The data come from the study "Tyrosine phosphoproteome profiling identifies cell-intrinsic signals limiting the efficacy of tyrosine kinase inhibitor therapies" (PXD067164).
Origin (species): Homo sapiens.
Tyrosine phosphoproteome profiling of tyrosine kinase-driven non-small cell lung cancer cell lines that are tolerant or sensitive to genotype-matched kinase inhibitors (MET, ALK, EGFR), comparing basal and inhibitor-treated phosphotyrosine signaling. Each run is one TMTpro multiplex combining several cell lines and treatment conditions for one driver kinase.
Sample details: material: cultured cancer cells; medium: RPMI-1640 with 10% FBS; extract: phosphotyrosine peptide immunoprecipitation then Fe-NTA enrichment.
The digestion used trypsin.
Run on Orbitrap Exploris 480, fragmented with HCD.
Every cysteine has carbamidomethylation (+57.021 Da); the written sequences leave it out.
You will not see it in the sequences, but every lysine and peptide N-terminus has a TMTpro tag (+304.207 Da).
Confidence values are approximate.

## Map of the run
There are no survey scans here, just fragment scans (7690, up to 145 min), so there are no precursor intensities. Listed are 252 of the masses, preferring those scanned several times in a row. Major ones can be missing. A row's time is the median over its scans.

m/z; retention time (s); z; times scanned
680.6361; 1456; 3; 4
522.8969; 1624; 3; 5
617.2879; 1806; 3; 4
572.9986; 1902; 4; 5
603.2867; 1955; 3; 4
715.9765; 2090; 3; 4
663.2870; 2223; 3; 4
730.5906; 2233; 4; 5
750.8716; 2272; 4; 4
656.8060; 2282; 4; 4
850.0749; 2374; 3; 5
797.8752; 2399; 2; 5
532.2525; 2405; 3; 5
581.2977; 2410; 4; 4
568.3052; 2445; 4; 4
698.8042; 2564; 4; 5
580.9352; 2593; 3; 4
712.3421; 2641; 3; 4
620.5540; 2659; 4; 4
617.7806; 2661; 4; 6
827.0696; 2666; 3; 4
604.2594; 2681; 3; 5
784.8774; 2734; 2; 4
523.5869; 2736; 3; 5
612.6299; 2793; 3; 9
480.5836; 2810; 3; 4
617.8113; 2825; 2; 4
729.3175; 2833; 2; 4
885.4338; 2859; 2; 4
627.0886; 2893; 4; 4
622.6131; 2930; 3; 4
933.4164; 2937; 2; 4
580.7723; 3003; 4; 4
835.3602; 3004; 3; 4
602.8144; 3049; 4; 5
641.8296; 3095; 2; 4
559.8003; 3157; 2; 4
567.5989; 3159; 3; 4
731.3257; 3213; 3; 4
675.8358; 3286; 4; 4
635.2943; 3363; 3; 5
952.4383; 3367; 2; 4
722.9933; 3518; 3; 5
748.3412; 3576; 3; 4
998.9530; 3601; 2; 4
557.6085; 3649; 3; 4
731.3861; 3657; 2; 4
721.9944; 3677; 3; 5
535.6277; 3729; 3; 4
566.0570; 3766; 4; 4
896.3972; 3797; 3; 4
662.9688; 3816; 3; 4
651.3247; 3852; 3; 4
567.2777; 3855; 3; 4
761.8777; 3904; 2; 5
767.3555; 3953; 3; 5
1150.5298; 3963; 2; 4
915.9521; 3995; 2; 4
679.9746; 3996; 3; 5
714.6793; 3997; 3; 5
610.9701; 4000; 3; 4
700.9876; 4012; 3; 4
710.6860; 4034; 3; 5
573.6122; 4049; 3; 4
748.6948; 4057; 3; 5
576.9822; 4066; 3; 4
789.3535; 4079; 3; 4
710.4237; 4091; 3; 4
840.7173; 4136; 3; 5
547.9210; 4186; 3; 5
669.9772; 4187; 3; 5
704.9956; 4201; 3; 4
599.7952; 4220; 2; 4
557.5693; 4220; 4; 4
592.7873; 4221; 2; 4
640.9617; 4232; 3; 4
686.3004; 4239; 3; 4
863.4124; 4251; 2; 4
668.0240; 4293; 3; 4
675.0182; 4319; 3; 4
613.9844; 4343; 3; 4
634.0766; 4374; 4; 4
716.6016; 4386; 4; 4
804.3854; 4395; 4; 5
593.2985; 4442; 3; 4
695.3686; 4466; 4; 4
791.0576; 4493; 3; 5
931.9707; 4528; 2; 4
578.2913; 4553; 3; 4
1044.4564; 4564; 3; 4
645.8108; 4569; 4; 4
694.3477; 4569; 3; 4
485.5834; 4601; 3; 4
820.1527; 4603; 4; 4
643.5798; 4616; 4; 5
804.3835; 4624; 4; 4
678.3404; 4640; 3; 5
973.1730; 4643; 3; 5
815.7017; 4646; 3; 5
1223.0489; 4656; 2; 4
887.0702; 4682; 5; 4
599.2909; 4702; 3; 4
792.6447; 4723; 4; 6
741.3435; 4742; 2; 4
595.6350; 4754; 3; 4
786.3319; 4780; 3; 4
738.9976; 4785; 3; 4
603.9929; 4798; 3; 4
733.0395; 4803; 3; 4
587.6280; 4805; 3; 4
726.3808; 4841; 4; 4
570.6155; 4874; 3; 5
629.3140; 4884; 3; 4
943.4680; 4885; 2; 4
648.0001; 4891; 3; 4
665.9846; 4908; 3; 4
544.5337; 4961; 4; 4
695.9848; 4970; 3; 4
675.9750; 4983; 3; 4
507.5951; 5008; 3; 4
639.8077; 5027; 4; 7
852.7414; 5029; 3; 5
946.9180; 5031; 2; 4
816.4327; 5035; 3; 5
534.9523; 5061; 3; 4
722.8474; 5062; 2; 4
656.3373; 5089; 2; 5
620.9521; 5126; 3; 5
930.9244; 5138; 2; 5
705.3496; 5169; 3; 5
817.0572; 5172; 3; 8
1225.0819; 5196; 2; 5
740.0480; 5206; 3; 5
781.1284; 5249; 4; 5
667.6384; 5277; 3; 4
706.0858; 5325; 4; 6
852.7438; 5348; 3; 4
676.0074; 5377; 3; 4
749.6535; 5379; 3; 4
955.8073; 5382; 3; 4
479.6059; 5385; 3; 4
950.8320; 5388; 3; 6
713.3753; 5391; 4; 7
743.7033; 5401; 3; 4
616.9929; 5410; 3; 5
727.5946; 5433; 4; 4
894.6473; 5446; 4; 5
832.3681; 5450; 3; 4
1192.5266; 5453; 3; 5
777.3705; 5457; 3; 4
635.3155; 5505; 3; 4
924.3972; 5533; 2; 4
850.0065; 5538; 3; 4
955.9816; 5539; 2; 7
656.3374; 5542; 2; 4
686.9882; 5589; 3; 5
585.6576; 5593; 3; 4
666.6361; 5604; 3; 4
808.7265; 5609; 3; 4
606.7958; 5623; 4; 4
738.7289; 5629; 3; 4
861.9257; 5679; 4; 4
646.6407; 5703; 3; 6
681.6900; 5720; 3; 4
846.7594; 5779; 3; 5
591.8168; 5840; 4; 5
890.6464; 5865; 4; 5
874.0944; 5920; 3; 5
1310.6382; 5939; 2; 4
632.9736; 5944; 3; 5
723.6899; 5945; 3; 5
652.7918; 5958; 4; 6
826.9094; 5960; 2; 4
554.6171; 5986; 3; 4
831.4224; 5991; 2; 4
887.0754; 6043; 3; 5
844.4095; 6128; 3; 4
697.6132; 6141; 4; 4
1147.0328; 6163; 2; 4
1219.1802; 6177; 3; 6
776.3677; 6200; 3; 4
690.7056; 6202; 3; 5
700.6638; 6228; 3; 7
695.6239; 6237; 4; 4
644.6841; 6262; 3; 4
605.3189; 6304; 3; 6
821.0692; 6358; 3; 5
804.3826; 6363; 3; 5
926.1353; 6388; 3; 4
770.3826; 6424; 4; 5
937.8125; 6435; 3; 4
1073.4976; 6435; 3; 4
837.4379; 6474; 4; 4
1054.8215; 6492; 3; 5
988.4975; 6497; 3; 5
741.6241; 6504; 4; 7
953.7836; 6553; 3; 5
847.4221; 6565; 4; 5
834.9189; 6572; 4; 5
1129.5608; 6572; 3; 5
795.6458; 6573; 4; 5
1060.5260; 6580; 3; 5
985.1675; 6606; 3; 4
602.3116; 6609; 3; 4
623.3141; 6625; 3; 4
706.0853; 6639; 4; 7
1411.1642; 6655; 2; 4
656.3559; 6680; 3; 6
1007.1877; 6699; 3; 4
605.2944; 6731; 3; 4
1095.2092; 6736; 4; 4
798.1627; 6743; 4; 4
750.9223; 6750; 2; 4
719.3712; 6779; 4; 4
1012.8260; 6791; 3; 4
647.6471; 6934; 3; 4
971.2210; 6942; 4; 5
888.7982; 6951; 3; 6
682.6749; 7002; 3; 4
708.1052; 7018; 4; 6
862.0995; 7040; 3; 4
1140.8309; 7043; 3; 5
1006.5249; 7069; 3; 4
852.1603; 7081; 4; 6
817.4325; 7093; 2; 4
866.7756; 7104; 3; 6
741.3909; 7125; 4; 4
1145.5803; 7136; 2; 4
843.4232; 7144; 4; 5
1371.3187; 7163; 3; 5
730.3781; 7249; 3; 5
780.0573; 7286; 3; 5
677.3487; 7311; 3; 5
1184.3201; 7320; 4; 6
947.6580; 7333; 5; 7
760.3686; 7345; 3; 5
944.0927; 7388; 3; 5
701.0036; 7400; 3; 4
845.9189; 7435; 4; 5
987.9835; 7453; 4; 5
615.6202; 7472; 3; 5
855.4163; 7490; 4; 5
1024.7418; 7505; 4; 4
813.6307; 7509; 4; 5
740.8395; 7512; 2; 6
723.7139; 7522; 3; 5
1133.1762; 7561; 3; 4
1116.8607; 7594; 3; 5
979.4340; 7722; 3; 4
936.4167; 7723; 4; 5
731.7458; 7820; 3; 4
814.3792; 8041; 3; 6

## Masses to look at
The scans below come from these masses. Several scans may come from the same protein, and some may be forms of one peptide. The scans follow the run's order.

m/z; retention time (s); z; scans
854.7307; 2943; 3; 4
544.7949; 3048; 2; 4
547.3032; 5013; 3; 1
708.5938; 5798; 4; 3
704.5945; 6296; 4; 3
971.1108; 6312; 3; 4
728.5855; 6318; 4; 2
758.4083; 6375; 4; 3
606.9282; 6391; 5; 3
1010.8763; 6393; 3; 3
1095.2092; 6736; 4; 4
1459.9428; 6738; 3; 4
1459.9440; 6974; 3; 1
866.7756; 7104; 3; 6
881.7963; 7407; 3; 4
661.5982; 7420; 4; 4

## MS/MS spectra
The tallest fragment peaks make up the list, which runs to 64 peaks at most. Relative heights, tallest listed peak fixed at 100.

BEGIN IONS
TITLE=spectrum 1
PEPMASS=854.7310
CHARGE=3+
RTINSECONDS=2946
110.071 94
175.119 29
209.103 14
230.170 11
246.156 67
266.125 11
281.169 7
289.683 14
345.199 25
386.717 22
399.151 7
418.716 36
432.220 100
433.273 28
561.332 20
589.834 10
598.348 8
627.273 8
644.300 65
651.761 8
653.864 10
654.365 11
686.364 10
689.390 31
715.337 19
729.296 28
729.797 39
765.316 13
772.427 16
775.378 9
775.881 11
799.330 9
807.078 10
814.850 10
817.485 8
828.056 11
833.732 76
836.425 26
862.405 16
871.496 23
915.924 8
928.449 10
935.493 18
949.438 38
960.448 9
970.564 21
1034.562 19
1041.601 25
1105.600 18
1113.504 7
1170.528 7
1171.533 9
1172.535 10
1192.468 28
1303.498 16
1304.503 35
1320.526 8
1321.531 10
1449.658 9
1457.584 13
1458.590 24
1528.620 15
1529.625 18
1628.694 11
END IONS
Potential peptides:
#1 QQQM[Oxidation]VVAHQY[Phospho]SFAPDGEAR, 99%
Annotation: y1 at 175.119 | y2 at 246.156 | y4 at 432.220 | y6 at 644.300 | y7 at 715.337 | y8 at 862.405 | y9 at 949.438 | y10 at 1192.468 | y11 at 1320.526 | y12 at 1457.584 | y12++ at 729.296 | y13 at 1528.620 | b1 at 433.273 | b2 at 561.332 | b3 at 689.390 | b4 at 836.425 | b5 at 935.493 | b6 at 1034.562 | b7 at 1105.600 | y6-NH3 at 627.273 | y11-NH3 at 1303.498 | y11-H2O++ at 651.761 | b4-CH4SO at 772.427 | b5-CH4SO at 871.496 | b6-CH4SO at 970.564 | b7-CH4SO at 1041.601 | int(AH) at 209.103 | int(HQ) at 266.125 | int(PDGE) at 399.151 | imm H at 110.071 | y12++ isotope at 729.797 | y11 isotope at 1321.531 | y13 isotope at 1529.625

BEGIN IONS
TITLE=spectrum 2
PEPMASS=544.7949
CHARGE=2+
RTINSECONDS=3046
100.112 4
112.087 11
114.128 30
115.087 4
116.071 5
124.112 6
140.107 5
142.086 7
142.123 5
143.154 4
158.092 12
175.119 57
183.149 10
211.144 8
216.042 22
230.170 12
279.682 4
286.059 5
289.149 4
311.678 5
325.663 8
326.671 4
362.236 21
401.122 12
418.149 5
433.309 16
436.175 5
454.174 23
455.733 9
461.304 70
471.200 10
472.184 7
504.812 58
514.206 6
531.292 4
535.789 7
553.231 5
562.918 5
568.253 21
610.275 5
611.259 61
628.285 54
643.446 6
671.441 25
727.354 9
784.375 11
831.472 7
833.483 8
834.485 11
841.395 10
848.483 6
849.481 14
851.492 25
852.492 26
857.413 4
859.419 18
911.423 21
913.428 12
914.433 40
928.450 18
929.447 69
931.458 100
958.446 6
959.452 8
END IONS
Potential peptides: no peptide assigned

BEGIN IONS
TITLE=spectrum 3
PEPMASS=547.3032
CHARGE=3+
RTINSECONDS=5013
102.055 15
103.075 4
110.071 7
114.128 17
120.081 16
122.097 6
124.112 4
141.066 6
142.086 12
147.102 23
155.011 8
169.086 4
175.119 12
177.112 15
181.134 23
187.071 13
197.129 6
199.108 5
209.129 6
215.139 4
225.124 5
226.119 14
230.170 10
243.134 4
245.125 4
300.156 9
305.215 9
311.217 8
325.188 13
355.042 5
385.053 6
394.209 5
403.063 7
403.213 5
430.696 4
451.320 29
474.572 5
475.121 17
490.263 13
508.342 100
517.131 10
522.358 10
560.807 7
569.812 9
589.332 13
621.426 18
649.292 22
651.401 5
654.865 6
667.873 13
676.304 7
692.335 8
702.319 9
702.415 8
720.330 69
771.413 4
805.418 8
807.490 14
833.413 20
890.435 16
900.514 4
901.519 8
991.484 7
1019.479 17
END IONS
Potential peptides:
#1 Y[Phospho]TAIGELGK, 99%
Annotation: y1 at 451.320 | y2 at 508.342 | y3 at 621.426 | y3++ at 311.217 | y5 at 807.490 | b2 at 649.292 | b3 at 720.330 | b4 at 833.413 | b5 at 890.435 | b6 at 1019.479 | b3-H2O at 702.319 | a3 at 692.335 | a4 at 805.418 | a6 at 991.484 | int(GE) at 187.071 | int(EL-CO) at 215.139 | int(EL-H2O) at 225.124 | int(EL) at 243.134 | int(IGE) at 300.156 | imm E at 102.055 | cleaved tag at 305.215

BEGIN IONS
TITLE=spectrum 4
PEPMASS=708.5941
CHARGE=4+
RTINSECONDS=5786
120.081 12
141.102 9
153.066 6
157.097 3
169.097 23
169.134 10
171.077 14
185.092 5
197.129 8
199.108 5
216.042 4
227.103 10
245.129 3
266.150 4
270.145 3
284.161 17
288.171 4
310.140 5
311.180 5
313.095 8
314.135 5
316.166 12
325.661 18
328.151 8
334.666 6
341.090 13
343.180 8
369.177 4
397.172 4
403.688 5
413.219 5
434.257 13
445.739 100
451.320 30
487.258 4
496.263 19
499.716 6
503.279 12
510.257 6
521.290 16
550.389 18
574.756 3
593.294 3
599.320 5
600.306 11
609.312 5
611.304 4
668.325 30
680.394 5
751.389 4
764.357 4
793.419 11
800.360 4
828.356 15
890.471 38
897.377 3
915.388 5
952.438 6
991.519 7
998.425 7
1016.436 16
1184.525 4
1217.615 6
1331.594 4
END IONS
Potential peptides:
#1 ESM[Oxidation]CSTPAFPVSPETPY[Phospho]VK, 99%
Annotation: y1 at 451.320 | y2 at 550.389 | y3 at 793.419 | y4 at 890.471 | y4++ at 445.739 | y5 at 991.519 | y5++ at 496.263 | y7 at 1217.615 | y7++ at 609.312 | b1 at 434.257 | b2 at 521.290 | b3 at 668.325 | b4 at 828.356 | b5 at 915.388 | b6 at 1016.436 | b8 at 1184.525 | b9 at 1331.594 | y5-H2O++ at 487.258 | y7-H2O++ at 600.306 | b2-H2O at 503.279 | b4-CH4SO at 764.357 | b5-H2O at 897.377 | b6-CH4SO at 952.438 | b6-H2O at 998.425 | a4 at 800.360 | int(PA-CO) at 141.102 | int(SP-CO) at 157.097 | int(PA) at 169.097 | int(PV-CO) at 169.134 | int(SP) at 185.092 | int(PV) at 197.129 | int(TP) at 199.108 | int(PE) at 227.103 | int(FP) at 245.129 | int(PVS-H2O) at 266.150 | int(TPA) at 270.145 | int(PVS) at 284.161 | int(PET-H2O) at 310.140 | int(PY[Phospho]-CO) at 313.095 | int(SPE) at 314.135 | int(PAF) at 316.166 | int(PET) at 328.151 | int(PY[Phospho]) at 341.090 | int(PAFP) at 413.219 | int(PVSPE) at 510.257 | int(PAFPVS) at 599.320 | int(PVSPET) at 611.304 | imm F at 120.081 | imm Y(ph) at 216.042

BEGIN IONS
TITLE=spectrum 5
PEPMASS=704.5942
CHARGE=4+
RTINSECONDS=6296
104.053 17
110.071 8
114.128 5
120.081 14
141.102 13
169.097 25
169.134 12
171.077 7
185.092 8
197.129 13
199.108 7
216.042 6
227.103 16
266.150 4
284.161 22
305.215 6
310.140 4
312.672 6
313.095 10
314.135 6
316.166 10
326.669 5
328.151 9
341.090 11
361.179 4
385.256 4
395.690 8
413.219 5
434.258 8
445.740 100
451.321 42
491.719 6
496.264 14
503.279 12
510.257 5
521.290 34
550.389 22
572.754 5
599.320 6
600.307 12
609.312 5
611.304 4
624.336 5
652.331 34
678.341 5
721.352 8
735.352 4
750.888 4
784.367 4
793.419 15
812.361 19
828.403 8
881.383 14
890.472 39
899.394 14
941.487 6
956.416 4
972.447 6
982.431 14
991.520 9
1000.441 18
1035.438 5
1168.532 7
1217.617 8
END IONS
Compared with scan 4, this peptide measures about 16.00 Da lighter. Shared peaks include that scan's y2, y3, y4, y4++, y5, y5++, y7 and y7++. Shifted by that mass: scan 4's b3 to 652.331, b4 to 812.361, b5 to 899.394, b6 to 1000.441, b8 to 1168.532.
Potential peptides:
#1 ESMCSTPAFPVSPETPY[Phospho]VK, 99%
Annotation: y1 at 451.321 | y2 at 550.389 | y3 at 793.419 | y4 at 890.472 | y4++ at 445.740 | y5 at 991.520 | y5++ at 496.264 | y7 at 1217.617 | y7++ at 609.312 | y10++ at 750.888 | b1 at 434.258 | b2 at 521.290 | b3 at 652.331 | b4 at 812.361 | b5 at 899.394 | b6 at 1000.441 | b8 at 1168.532 | y7-H2O++ at 600.307 | b2-H2O at 503.279 | b5-H2O at 881.383 | b6-H2O at 982.431 | a3 at 624.336 | a4 at 784.367 | a6 at 972.447 | int(PA-CO) at 141.102 | int(PA) at 169.097 | int(PV-CO) at 169.134 | int(SP) at 185.092 | int(PV) at 197.129 | int(TP) at 199.108 | int(PE) at 227.103 | int(PVS-H2O) at 266.150 | int(PVS) at 284.161 | int(PET-H2O) at 310.140 | int(PY[Phospho]-CO) at 313.095 | int(SPE) at 314.135 | int(PAF) at 316.166 | int(PET) at 328.151 | int(PY[Phospho]) at 341.090 | int(PAFP) at 413.219 | int(PVSPE) at 510.257 | int(PAFPVS) at 599.320 | int(PVSPET) at 611.304 | imm M at 104.053 | imm F at 120.081 | imm Y(ph) at 216.042 | cleaved tag at 305.215

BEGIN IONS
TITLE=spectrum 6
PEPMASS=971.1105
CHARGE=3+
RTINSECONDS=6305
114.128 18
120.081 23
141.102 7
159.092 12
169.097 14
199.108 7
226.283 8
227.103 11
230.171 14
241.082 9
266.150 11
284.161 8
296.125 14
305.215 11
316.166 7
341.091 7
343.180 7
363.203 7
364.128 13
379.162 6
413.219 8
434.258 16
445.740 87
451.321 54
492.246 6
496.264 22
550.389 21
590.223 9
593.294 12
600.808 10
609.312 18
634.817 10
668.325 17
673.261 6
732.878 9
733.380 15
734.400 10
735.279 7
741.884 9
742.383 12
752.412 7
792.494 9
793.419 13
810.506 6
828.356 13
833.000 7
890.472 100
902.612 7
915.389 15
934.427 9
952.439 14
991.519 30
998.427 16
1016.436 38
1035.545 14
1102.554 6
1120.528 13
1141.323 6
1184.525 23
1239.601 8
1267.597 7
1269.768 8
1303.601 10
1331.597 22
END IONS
Against scan 4, the neutral mass is about 79.96 Da heavier. Shared peaks include that scan's y1, y2, y3, y4, y4++, y5, y5++ and y7++.
Potential peptides:
#1 ESM[Oxidation]CSTPAFPVS[Phospho]PETPY[Phospho]VK, 99%
Annotation: y1 at 451.321 | y2 at 550.389 | y3 at 793.419 | y4 at 890.472 | y4++ at 445.740 | y5 at 991.519 | y5++ at 496.264 | y7++ at 609.312 | b1 at 434.258 | b3 at 668.325 | b4 at 828.356 | b5 at 915.389 | b6 at 1016.436 | b8 at 1184.525 | b9 at 1331.597 | y6-H2O at 1102.554 | y10-H3PO4++ at 741.884 | b6-CH4SO at 952.439 | b6-H2O at 998.427 | b8-CH4SO at 1120.528 | b9-CH4SO at 1267.597 | a9 at 1303.601 | int(PA-CO) at 141.102 | int(PA) at 169.097 | int(TP) at 199.108 | int(PE) at 227.103 | int(PAF) at 316.166 | int(PY[Phospho]) at 341.091 | int(PVS[Phospho]) at 364.128 | int(PAFP) at 413.219 | int(PVS[Phospho]PE) at 590.223 | imm F at 120.081 | cleaved tag at 305.215 | y10-H3PO4++ isotope at 742.383

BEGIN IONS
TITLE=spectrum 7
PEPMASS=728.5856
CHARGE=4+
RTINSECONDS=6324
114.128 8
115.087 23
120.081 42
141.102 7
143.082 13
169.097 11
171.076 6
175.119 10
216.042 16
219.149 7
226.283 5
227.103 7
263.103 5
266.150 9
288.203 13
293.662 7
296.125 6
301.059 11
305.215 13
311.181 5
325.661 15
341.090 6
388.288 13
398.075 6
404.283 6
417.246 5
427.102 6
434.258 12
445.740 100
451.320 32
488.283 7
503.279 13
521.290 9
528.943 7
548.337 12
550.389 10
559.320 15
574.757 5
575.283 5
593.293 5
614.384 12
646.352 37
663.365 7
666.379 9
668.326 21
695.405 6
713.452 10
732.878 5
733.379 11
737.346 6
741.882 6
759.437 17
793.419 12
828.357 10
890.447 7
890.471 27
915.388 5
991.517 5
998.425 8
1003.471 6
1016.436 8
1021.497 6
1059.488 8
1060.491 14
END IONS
Same neutral mass as scan 6, at another charge and at about the same time. Recurring here: that scan's b5, b6, y1, y2, y3, y4, y4++ and y5.
Potential peptides:
#1 ESM[Oxidation]CSTPAFPVS[Phospho]PETPY[Phospho]VK, 90%
Annotation: y1 at 451.320 | y2 at 550.389 | y3 at 793.419 | y4 at 890.471 | y4++ at 445.740 | y5 at 991.517 | b1 at 434.258 | b2 at 521.290 | b3 at 668.326 | b4 at 828.357 | b5 at 915.388 | b6 at 1016.436 | y10-H3PO4++ at 741.882 | b2-H2O at 503.279 | b6-H2O at 998.425 | int(PA-CO) at 141.102 | int(PA) at 169.097 | int(PE) at 227.103 | int(PY[Phospho]) at 341.090 | imm F at 120.081 | imm Y(ph) at 216.042 | cleaved tag at 305.215

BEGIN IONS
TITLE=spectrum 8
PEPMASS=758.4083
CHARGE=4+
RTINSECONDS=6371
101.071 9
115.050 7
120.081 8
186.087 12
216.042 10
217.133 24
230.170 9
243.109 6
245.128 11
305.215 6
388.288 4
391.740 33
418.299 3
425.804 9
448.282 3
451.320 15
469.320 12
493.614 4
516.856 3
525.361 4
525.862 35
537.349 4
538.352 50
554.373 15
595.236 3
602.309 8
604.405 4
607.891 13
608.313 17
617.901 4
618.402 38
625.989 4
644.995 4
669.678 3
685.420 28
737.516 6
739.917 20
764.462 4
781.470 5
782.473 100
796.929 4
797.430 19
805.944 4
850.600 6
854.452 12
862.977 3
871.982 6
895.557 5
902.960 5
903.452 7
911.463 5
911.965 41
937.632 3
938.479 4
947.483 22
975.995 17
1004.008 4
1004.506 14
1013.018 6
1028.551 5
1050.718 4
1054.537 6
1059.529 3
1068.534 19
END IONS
Potential peptides:
#1 KLSLGQY[Phospho]DNDAGGQLPFSK, 99%
Annotation: y1 at 451.320 | y2 at 538.352 | y3 at 685.420 | y4 at 782.473 | y4++ at 391.740 | y5 at 895.557 | y5++ at 448.282 | b1 at 737.516 | b2 at 850.600 | b2++ at 425.804 | b3 at 937.632 | b3++ at 469.320 | b4 at 1050.718 | b4++ at 525.862 | b5++ at 554.373 | b6++ at 618.402 | b7++ at 739.917 | b8++ at 797.430 | b9++ at 854.452 | b10++ at 911.965 | b11++ at 947.483 | b12++ at 975.995 | b13++ at 1004.506 | b14++ at 1068.534 | y4-H2O at 764.462 | b4-H2O++ at 516.856 | b10-H2O++ at 902.960 | b10-NH3++ at 903.452 | b11-H2O++ at 938.479 | b14-H2O++ at 1059.529 | int(GG) at 115.050 | int(GQ) at 186.087 | int(PF-CO) at 217.133 | int(GGQ) at 243.109 | int(PF) at 245.128 | imm Q at 101.071 | imm F at 120.081 | imm Y(ph) at 216.042 | cleaved tag at 305.215

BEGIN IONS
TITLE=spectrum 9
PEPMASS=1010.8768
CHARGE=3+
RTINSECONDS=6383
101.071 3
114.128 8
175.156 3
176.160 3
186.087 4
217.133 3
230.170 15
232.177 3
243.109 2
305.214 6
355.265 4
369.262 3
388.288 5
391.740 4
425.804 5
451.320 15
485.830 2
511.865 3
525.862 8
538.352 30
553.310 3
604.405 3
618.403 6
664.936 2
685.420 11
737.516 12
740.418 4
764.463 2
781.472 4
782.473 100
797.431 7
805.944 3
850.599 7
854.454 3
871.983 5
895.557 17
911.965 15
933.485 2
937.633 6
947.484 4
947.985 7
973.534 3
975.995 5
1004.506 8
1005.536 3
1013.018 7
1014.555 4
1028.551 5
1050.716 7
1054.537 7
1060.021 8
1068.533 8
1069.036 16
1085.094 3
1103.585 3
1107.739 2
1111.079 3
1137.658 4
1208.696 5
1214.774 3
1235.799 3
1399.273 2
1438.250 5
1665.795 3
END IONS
Same neutral mass as scan 8, in a different charge state and at about the same time. The peaks in common include scan 8's b13++, b14++, y1, y2, y3, y4, y4++ and y5.
Potential peptides:
#1 KLSLGQY[Phospho]DNDAGGQLPFSK, 99%
Annotation: y1 at 451.320 | y2 at 538.352 | y3 at 685.420 | y4 at 782.473 | y4++ at 391.740 | y5 at 895.557 | y8 at 1137.658 | y9 at 1208.696 | b1 at 737.516 | b1++ at 369.262 | b2 at 850.599 | b2++ at 425.804 | b3 at 937.633 | b4 at 1050.716 | b4++ at 525.862 | b5 at 1107.739 | b6 at 1235.799 | b6++ at 618.403 | b8++ at 797.431 | b9++ at 854.454 | b10++ at 911.965 | b11++ at 947.484 | b12++ at 975.995 | b13++ at 1004.506 | b14++ at 1068.533 | y4-H2O at 764.463 | b14-NH3++ at 1060.021 | int(GQ) at 186.087 | int(GGQ) at 243.109 | imm Q at 101.071 | cleaved tag at 305.214 | b11++ isotope at 947.985 | b14++ isotope at 1069.036

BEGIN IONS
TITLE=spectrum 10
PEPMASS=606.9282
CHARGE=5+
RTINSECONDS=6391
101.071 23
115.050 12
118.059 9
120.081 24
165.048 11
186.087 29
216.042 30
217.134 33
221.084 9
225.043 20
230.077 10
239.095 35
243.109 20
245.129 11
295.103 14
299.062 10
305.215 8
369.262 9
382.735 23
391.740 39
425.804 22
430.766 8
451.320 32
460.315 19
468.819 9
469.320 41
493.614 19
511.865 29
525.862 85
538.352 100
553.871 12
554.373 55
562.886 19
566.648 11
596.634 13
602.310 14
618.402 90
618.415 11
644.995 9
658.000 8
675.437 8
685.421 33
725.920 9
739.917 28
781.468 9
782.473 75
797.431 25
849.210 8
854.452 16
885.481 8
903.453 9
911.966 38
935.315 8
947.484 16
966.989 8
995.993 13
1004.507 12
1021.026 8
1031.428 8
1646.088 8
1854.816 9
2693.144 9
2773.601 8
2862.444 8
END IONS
Same neutral mass as scan 8, at another charge and at about the same time. Recurring here: that scan's b10++, b11++, b13++, y1, y2, y3, y4 and y4++.
Potential peptides:
#1 KLSLGQY[Phospho]DNDAGGQLPFSK, 99%
Annotation: y1 at 451.320 | y2 at 538.352 | y3 at 685.421 | y4 at 782.473 | y4++ at 391.740 | b1++ at 369.262 | b2++ at 425.804 | b3++ at 469.320 | b4++ at 525.862 | b5++ at 554.373 | b6++ at 618.402 | b7++ at 739.917 | b8++ at 797.431 | b9++ at 854.452 | b10++ at 911.966 | b11++ at 947.484 | b13++ at 1004.507 | y4-H2O++ at 382.735 | b3-H2O++ at 460.315 | b10-NH3++ at 903.453 | b12-H2O++ at 966.989 | b13-NH3++ at 995.993 | int(GG) at 115.050 | int(GQ) at 186.087 | int(PF-CO) at 217.134 | int(DN) at 230.077 | int(GGQ) at 243.109 | int(PF) at 245.129 | imm Q at 101.071 | imm F at 120.081 | imm Y(ph) at 216.042 | cleaved tag at 305.215

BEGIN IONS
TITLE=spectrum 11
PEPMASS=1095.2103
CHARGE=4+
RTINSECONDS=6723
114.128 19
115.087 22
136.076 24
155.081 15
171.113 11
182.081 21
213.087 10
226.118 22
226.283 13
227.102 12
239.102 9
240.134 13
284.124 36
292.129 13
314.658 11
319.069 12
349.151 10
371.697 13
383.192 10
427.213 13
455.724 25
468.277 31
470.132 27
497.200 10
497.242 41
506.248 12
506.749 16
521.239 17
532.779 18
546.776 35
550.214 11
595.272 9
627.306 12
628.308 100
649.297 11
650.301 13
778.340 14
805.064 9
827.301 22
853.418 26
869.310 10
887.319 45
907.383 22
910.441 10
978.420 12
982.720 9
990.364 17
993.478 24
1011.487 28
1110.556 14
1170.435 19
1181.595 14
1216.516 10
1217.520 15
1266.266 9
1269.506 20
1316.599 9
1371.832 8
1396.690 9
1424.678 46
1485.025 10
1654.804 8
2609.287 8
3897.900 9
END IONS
Potential peptides:
#1 YCPQGTVADGAPSGTGDCPDPGEVPEY[Phospho]PPYYQEEAGY, 75%
Annotation: y1 at 182.081 | y2 at 239.102 | y10 at 1216.516 | b1 at 468.277 | b2 at 628.308 | b4 at 853.418 | b5 at 910.441 | b6 at 1011.487 | b7 at 1110.556 | b8 at 1181.595 | b11 at 1424.678 | y3-H2O at 292.129 | y5-H2O at 550.214 | b6-H2O at 993.478 | a11 at 1396.690 | int(GAP) at 226.118 | int(PGE) at 284.124 | int(PGEV) at 383.192 | int(PEY[Phospho]) at 470.132 | int(PPYY) at 521.239 | int(PDPGEV) at 595.272 | int(PPYYQ) at 649.297 | int(PPYYQE) at 778.340 | int(PEY[Phospho]PPY) at 827.301 | imm Y at 136.076

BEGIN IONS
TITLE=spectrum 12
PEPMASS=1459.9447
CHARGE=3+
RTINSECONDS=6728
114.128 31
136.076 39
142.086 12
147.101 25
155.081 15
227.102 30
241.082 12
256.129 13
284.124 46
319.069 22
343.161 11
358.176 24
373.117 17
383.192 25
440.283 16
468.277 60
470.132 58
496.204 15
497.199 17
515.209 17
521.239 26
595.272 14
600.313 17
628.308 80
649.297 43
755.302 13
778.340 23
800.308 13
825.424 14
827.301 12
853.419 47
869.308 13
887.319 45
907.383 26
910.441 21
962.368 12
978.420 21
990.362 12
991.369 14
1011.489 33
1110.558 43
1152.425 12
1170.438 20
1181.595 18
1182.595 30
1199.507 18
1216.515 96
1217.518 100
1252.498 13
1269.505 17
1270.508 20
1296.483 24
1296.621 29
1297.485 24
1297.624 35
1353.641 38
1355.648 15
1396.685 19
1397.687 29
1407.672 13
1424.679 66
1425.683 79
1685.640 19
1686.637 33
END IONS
Potential peptides:
#1 YCPQGTVADGAPSGTGDCPDPGEVPEYPPYYQEEAGY[Phospho], 80%
#2 YCPQGTVADGAPSGTGDCPDPGEVPEY[Phospho]PPYYQEEAGY, 5%
These differ only in where the modification sits.
Annotation for the first candidate: y2 at 319.069 | y10 at 1296.483 | y13 at 1685.640 | b1 at 468.277 | b2 at 628.308 | b4 at 853.419 | b5 at 910.441 | b6 at 1011.489 | b7 at 1110.558 | b8 at 1181.595 | b9 at 1296.621 | b10 at 1353.641 | b11 at 1424.679 | a1 at 440.283 | a2 at 600.313 | a4 at 825.424 | a11 at 1396.685 | int(APS) at 256.129 | int(PGE) at 284.124 | int(VADG) at 343.161 | int(YPP) at 358.176 | int(DCP) at 373.117 | int(PGEV) at 383.192 | int(PDPGE) at 496.204 | int(PSGTGD) at 515.209 | int(YPPY) at 521.239 | int(PDPGEV) at 595.272 | int(PPYYQ) at 649.297 | int(PPYYQE) at 778.340 | imm Y at 136.076 | y10 isotope at 1297.485 | b9 isotope at 1297.624 | a11 isotope at 1397.687 | b11 isotope at 1425.683 | y13 isotope at 1686.637

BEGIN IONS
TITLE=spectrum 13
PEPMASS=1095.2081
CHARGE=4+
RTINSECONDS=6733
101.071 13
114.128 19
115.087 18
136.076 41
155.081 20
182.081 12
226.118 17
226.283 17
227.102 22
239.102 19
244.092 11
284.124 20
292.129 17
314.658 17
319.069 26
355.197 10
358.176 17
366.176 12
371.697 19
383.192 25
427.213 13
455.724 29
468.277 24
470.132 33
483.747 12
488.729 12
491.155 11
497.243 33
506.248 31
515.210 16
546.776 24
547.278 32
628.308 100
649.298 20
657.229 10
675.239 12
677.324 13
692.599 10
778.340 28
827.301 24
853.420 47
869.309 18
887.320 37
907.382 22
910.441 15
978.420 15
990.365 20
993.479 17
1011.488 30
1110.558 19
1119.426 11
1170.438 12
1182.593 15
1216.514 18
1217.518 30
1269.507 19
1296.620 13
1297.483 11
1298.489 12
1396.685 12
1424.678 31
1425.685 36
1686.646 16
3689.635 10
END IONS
Potential peptides:
#1 YCPQGTVADGAPSGTGDCPDPGEVPEY[Phospho]PPYYQEEAGY, 75%
Annotation: y1 at 182.081 | y2 at 239.102 | y10 at 1216.514 | b1 at 468.277 | b2 at 628.308 | b4 at 853.420 | b5 at 910.441 | b6 at 1011.488 | b7 at 1110.558 | b9 at 1296.620 | b11 at 1424.678 | y3-H2O at 292.129 | b6-H2O at 993.479 | a11 at 1396.685 | int(GAP) at 226.118 | int(ADG) at 244.092 | int(PGE) at 284.124 | int(PPY) at 358.176 | int(PGEV) at 383.192 | int(PEY[Phospho]) at 470.132 | int(PSGTGD) at 515.210 | int(PPYYQ) at 649.298 | int(PPYYQE) at 778.340 | int(PEY[Phospho]PPY) at 827.301 | imm Q at 101.071 | imm Y at 136.076 | b11 isotope at 1425.685

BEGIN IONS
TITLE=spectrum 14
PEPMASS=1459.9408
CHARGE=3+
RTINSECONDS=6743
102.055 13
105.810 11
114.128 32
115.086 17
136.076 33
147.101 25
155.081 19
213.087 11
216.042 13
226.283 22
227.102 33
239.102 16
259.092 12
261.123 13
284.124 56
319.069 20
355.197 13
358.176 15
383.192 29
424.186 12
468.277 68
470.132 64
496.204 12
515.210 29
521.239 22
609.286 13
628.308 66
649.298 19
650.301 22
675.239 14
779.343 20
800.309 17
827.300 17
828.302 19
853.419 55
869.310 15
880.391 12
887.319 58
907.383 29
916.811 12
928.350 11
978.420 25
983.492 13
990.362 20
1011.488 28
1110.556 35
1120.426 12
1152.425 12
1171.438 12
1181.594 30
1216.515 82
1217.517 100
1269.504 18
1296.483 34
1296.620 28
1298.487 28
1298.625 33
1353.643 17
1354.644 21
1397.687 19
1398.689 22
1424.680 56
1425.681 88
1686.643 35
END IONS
Potential peptides:
#1 YCPQGTVADGAPSGTGDCPDPGEVPEYPPYYQEEAGY[Phospho], 55%
#2 YCPQGTVADGAPSGTGDCPDPGEVPEY[Phospho]PPYYQEEAGY, 20%
#3 YCPQGTVADGAPSGTGDCPDPGEVPEYPPYY[Phospho]QEEAGY, 5%
#4 YCPQGTVADGAPSGTGDCPDPGEVPEYPPY[Phospho]YQEEAGY, 5%
These differ only in where the modification sits.
Annotation for the first candidate: y2 at 319.069 | y10 at 1296.483 | b1 at 468.277 | b2 at 628.308 | b4 at 853.419 | b6 at 1011.488 | b7 at 1110.556 | b8 at 1181.594 | b9 at 1296.620 | b10 at 1353.643 | b11 at 1424.680 | a6 at 983.492 | int(PGE) at 284.124 | int(YPP) at 358.176 | int(PGEV) at 383.192 | int(PYY) at 424.186 | int(PDPGE) at 496.204 | int(PSGTGD) at 515.210 | int(YPPY) at 521.239 | int(PGEVPE) at 609.286 | int(PPYYQ) at 649.298 | imm E at 102.055 | imm Y at 136.076 | imm Y(ph) at 216.042 | b10 isotope at 1354.644 | b11 isotope at 1425.681

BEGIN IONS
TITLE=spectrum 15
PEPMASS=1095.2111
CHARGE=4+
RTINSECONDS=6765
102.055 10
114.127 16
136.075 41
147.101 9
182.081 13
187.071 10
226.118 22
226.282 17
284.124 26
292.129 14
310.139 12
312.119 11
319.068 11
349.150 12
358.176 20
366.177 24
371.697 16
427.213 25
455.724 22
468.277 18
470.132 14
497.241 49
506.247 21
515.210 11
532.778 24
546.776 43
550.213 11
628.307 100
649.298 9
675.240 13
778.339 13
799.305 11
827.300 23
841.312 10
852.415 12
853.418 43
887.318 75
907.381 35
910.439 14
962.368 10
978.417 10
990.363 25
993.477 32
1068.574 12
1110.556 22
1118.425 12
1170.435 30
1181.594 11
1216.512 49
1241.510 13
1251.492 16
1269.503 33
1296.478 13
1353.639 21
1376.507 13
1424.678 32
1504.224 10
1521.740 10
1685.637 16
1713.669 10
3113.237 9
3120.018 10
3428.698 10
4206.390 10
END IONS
Potential peptides:
#1 YCPQGTVADGAPSGTGDCPDPGEVPEY[Phospho]PPYYQEEAGY, 55%
#2 YCPQGTVADGAPSGTGDCPDPGEVPEYPPY[Phospho]YQEEAGY, 20%
#3 YCPQGTVADGAPSGTGDCPDPGEVPEYPPYY[Phospho]QEEAGY, 15%
These differ only in where the modification sits.
Annotation for the first candidate: y1 at 182.081 | y3 at 310.139 | y10 at 1216.512 | y13 at 1685.637 | b1 at 468.277 | b2 at 628.307 | b4 at 853.418 | b5 at 910.439 | b7 at 1110.556 | b8 at 1181.594 | b10 at 1353.639 | b11 at 1424.678 | b12 at 1521.740 | y3-H2O at 292.129 | y5-H2O at 550.213 | b6-H2O at 993.477 | int(GAP) at 226.118 | int(PGE) at 284.124 | int(PPY) at 358.176 | int(PEY[Phospho]) at 470.132 | int(PSGTGD) at 515.210 | int(PPYYQ) at 649.298 | int(PPYYQE) at 778.339 | int(PEY[Phospho]PPY) at 827.300 | imm E at 102.055 | imm Y at 136.075

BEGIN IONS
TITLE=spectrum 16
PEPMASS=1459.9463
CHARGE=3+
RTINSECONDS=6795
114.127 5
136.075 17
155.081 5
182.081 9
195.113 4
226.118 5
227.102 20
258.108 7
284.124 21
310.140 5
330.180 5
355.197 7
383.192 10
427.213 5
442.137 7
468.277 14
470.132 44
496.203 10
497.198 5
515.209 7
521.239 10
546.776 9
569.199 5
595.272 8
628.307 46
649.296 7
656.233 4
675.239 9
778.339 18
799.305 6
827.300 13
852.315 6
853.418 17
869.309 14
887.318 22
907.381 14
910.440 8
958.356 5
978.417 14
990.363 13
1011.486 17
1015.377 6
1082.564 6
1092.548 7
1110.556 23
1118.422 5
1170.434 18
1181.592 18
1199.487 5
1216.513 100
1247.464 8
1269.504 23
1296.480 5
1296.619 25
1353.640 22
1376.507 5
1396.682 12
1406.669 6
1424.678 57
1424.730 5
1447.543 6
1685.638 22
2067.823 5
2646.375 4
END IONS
Potential peptides:
#1 YCPQGTVADGAPSGTGDCPDPGEVPEY[Phospho]PPYYQEEAGY, 85%
Annotation: y1 at 182.081 | y3 at 310.140 | y10 at 1216.513 | y13 at 1685.638 | y17 at 2067.823 | b1 at 468.277 | b2 at 628.307 | b4 at 853.418 | b5 at 910.440 | b6 at 1011.486 | b7 at 1110.556 | b8 at 1181.592 | b9 at 1296.619 | b10 at 1353.640 | b11 at 1424.678 | y10-NH3 at 1199.487 | b7-H2O at 1092.548 | b11-H2O at 1406.669 | a7 at 1082.564 | a11 at 1396.682 | int(PG) at 155.081 | int(PP) at 195.113 | int(PQ) at 226.118 | int(PE) at 227.102 | int(QE) at 258.108 | int(PGE) at 284.124 | int(PGEV) at 383.192 | int(PEY[Phospho]) at 470.132 | int(PDPGE) at 496.203 | int(PSGTGD) at 515.209 | int(PPYY) at 521.239 | int(VPEY[Phospho]) at 569.199 | int(PDPGEV) at 595.272 | int(PPYYQ) at 649.296 | int(PPYYQE) at 778.339 | int(PEY[Phospho]PPY) at 827.300 | imm Y at 136.075

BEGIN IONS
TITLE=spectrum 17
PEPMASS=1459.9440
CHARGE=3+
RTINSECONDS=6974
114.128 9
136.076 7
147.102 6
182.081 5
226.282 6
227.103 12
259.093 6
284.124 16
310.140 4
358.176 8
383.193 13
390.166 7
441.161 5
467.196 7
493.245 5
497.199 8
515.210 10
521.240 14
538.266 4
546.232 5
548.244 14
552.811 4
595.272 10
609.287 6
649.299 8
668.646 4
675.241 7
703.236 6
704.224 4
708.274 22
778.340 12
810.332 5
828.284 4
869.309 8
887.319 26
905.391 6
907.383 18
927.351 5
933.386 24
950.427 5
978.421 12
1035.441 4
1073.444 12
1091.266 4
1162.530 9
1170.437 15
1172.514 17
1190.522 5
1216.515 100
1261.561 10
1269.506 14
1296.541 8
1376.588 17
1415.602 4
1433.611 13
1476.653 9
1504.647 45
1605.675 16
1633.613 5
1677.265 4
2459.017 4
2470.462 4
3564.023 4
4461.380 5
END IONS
Same precursor as scan 16, but 3 min later. A modification may sit on another residue here, which would move the fragments between the two sites. Shared peaks include that scan's y1, y3 and y10.
Potential peptides:
#1 Y[Phospho]CPQGTVADGAPSGTGDCPDPGEVPEYPPYYQEEAGY, 90%
Annotation: y1 at 182.081 | y3 at 310.140 | y10 at 1216.515 | y13 at 1605.675 | b1 at 548.244 | b2 at 708.274 | b4 at 933.386 | b7 at 1190.522 | b8 at 1261.561 | b9 at 1376.588 | b10 at 1433.611 | b11 at 1504.647 | b6-H2O at 1073.444 | b7-H2O at 1172.514 | b10-H2O at 1415.602 | a4 at 905.391 | a7 at 1162.530 | a11 at 1476.653 | int(PE) at 227.103 | int(EE) at 259.093 | int(PGE) at 284.124 | int(YPP) at 358.176 | int(PGEV) at 383.193 | int(PEY) at 390.166 | int(PSGTGD) at 515.210 | int(YPPY) at 521.240 | int(PDPGEV) at 595.272 | int(PGEVPE) at 609.287 | int(PPYYQ) at 649.299 | int(PPYYQE) at 778.340 | int(PYYQEE) at 810.332 | imm Y at 136.076

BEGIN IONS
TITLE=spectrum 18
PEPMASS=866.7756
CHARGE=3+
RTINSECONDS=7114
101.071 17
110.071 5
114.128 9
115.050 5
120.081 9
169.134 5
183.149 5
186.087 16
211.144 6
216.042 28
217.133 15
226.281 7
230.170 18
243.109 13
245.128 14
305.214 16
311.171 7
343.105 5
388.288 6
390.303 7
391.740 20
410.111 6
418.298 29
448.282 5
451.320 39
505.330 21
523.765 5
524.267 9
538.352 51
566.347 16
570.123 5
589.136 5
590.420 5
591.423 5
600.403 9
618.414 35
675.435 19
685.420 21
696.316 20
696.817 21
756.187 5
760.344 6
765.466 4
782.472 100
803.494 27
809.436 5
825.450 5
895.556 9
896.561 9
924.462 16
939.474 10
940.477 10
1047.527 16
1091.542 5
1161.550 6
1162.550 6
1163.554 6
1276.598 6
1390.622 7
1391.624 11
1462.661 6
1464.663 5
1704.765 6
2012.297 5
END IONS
Relative to scan 8, this peptide measures about 432.30 Da lighter. Shared peaks include that scan's y1, y2, y3, y4, y4++, y5 and y5++. Moved by the same mass: that scan's b2 to 418.298 (b1 here), b3 to 505.330 (b2 here), b4 to 618.414 (b3 here).
Potential peptides:
#1 LSLGQY[Phospho]DNDAGGQLPFSK, 99%
Annotation: y1 at 451.320 | y2 at 538.352 | y3 at 685.420 | y4 at 782.472 | y4++ at 391.740 | y5 at 895.556 | y5++ at 448.282 | b1 at 418.298 | b2 at 505.330 | b3 at 618.414 | b4 at 675.435 | b5 at 803.494 | b7 at 1161.550 | b9 at 1390.622 | b3-H2O at 600.403 | a1 at 390.303 | a3 at 590.420 | int(GG) at 115.050 | int(LP-CO) at 183.149 | int(GQ) at 186.087 | int(LP) at 211.144 | int(PF-CO) at 217.133 | int(GGQ) at 243.109 | int(PF) at 245.128 | imm Q at 101.071 | imm F at 120.081 | imm Y(ph) at 216.042 | cleaved tag at 305.214 | y5 isotope at 896.561 | b7 isotope at 1162.550 | b7 2nd isotope at 1163.554 | b9 isotope at 1391.624

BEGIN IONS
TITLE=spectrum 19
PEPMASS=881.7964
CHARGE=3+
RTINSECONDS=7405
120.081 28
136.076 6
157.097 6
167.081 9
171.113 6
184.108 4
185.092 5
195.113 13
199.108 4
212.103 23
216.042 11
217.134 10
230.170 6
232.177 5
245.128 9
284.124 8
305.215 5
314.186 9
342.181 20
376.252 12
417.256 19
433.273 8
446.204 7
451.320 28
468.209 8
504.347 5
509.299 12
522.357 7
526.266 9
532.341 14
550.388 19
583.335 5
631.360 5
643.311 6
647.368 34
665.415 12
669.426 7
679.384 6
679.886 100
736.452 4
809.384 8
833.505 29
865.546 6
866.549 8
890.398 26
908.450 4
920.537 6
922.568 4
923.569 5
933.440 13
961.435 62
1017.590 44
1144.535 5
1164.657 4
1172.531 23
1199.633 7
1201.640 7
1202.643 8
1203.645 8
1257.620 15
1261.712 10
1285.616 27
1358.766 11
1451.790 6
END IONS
Potential peptides:
#1 AGVDY[Phospho]APNLPPFPSPADVK, 99%
Annotation: y1 at 451.320 | y2 at 550.388 | y3 at 665.415 | y4 at 736.452 | y5 at 833.505 | y5++ at 417.256 | y6 at 920.537 | y7 at 1017.590 | y7++ at 509.299 | y8 at 1164.657 | y9 at 1261.712 | y9++ at 631.360 | y10 at 1358.766 | y10++ at 679.886 | b1 at 376.252 | b2 at 433.273 | b3 at 532.341 | b4 at 647.368 | b5 at 890.398 | b6 at 961.435 | b8 at 1172.531 | b9 at 1285.616 | a3 at 504.347 | a6 at 933.440 | a8 at 1144.535 | a9 at 1257.620 | int(GV) at 157.097 | int(PS-H2O) at 167.081 | int(PN-CO) at 184.108 | int(PS) at 185.092 | int(PP) at 195.113 | int(PN) at 212.103 | int(PF-CO) at 217.134 | int(PF) at 245.128 | int(PAD) at 284.124 | int(PPF) at 342.181 | int(PSPAD) at 468.209 | int(PPFPS) at 526.266 | imm F at 120.081 | imm Y at 136.076 | imm Y(ph) at 216.042 | cleaved tag at 305.215

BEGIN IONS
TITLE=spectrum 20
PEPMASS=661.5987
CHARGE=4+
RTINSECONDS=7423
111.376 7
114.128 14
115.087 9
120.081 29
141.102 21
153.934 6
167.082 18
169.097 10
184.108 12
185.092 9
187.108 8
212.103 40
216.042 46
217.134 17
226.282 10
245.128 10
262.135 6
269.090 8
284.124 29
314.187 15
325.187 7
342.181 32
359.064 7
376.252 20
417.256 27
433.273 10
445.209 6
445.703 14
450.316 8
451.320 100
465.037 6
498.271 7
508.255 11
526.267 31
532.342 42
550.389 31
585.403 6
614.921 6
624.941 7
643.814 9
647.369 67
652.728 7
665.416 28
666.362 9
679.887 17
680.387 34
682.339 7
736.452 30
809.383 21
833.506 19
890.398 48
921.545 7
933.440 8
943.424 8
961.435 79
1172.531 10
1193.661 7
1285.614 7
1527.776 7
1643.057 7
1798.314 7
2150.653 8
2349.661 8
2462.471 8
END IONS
Same neutral mass as scan 19, at another charge and at about the same time. Recurring here: that scan's b9, y1, y2, y3, y4, y5, y5++ and y10++.
Potential peptides:
#1 AGVDY[Phospho]APNLPPFPSPADVK, 99%
Annotation: y1 at 451.320 | y2 at 550.389 | y3 at 665.416 | y4 at 736.452 | y5 at 833.506 | y5++ at 417.256 | y10++ at 679.887 | b1 at 376.252 | b2 at 433.273 | b3 at 532.342 | b4 at 647.369 | b5 at 890.398 | b6 at 961.435 | b8 at 1172.531 | b9 at 1285.614 | b6-H2O at 943.424 | a6 at 933.440 | int(AP-CO) at 141.102 | int(PS-H2O) at 167.082 | int(AP) at 169.097 | int(PN-CO) at 184.108 | int(PS) at 185.092 | int(PN) at 212.103 | int(PF-CO) at 217.134 | int(PF) at 245.128 | int(PAD) at 284.124 | int(PNL) at 325.187 | int(PPF) at 342.181 | int(DY[Phospho]) at 359.064 | int(PPFPS) at 526.267 | int(PNLPPF) at 666.362 | imm F at 120.081 | imm Y(ph) at 216.042

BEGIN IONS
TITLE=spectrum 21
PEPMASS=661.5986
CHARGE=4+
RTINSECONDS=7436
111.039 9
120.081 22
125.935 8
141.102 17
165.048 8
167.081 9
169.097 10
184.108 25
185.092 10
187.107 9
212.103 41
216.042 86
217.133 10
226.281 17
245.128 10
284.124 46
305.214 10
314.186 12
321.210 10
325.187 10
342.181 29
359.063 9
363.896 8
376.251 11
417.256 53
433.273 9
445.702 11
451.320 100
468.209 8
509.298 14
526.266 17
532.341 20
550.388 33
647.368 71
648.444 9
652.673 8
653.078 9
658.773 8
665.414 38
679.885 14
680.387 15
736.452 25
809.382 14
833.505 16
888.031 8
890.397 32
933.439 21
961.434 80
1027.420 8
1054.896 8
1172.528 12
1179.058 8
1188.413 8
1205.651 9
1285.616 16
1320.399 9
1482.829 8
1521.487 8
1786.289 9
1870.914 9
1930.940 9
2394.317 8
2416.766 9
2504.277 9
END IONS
The same precursor as scan 20 and at about the same time. Recurring here: that scan's b9, y1, y2, y3, y4, y5, y5++ and y10++.
Potential peptides:
#1 AGVDY[Phospho]APNLPPFPSPADVK, 99%
Annotation: y1 at 451.320 | y2 at 550.388 | y3 at 665.414 | y4 at 736.452 | y5 at 833.505 | y5++ at 417.256 | y7++ at 509.298 | y10++ at 679.885 | b1 at 376.251 | b2 at 433.273 | b3 at 532.341 | b4 at 647.368 | b5 at 890.397 | b6 at 961.434 | b8 at 1172.528 | b9 at 1285.616 | a6 at 933.439 | int(AP-CO) at 141.102 | int(PS-H2O) at 167.081 | int(AP) at 169.097 | int(PN-CO) at 184.108 | int(PS) at 185.092 | int(PN) at 212.103 | int(PF-CO) at 217.133 | int(PF) at 245.128 | int(PAD) at 284.124 | int(PNL) at 325.187 | int(PPF) at 342.181 | int(DY[Phospho]) at 359.063 | int(PSPAD) at 468.209 | int(PPFPS) at 526.266 | imm F at 120.081 | imm Y(ph) at 216.042 | cleaved tag at 305.214 | y10++ isotope at 680.387

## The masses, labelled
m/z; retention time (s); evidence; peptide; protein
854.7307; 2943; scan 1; QQQM[Oxidation]VVAHQY[Phospho]SFAPDGEAR; TNS3
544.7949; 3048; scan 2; no label; -
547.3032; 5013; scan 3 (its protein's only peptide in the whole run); Y[Phospho]TAIGELGK; TRUB1 (rests on one peptide)
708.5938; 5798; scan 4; ESM[Oxidation]CSTPAFPVSPETPY[Phospho]VK; TNS3
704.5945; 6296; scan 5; ESMCSTPAFPVSPETPY[Phospho]VK; TNS3
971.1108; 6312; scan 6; ESM[Oxidation]CSTPAFPVS[Phospho]PETPY[Phospho]VK; TNS3
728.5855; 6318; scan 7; ESM[Oxidation]CSTPAFPVS[Phospho]PETPY[Phospho]VK; TNS3
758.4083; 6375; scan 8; KLSLGQY[Phospho]DNDAGGQLPFSK; TNS3
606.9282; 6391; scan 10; KLSLGQY[Phospho]DNDAGGQLPFSK; TNS3
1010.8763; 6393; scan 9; KLSLGQY[Phospho]DNDAGGQLPFSK; TNS3
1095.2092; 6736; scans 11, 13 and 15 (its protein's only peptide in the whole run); YCPQGTVADGAPSGTGDCPDPGEVPEY[Phospho]PPYYQEEAGY (uncertain); CNN2, if the peptide is right (rests on one peptide)
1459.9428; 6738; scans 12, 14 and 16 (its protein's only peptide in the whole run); YCPQGTVADGAPSGTGDCPDPGEVPEY[Phospho]PPYYQEEAGY; CNN2 (rests on one peptide)
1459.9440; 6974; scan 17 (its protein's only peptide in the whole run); Y[Phospho]CPQGTVADGAPSGTGDCPDPGEVPEYPPYYQEEAGY; CNN2 (rests on one peptide)
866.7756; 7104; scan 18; LSLGQY[Phospho]DNDAGGQLPFSK; TNS3
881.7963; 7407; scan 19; AGVDY[Phospho]APNLPPFPSPADVK; TNS3
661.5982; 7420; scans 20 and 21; AGVDY[Phospho]APNLPPFPSPADVK; TNS3

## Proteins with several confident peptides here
- Scans 1, 4, 5, 6, 7, 8, 9, 10, 18, 19, 20 and 21: 5 peptides of Tensin-3 (TNS3, Q68CZ2). These scans cover residues 592-610, 774-792, 798-816 and 839-857 of its 1445 residues.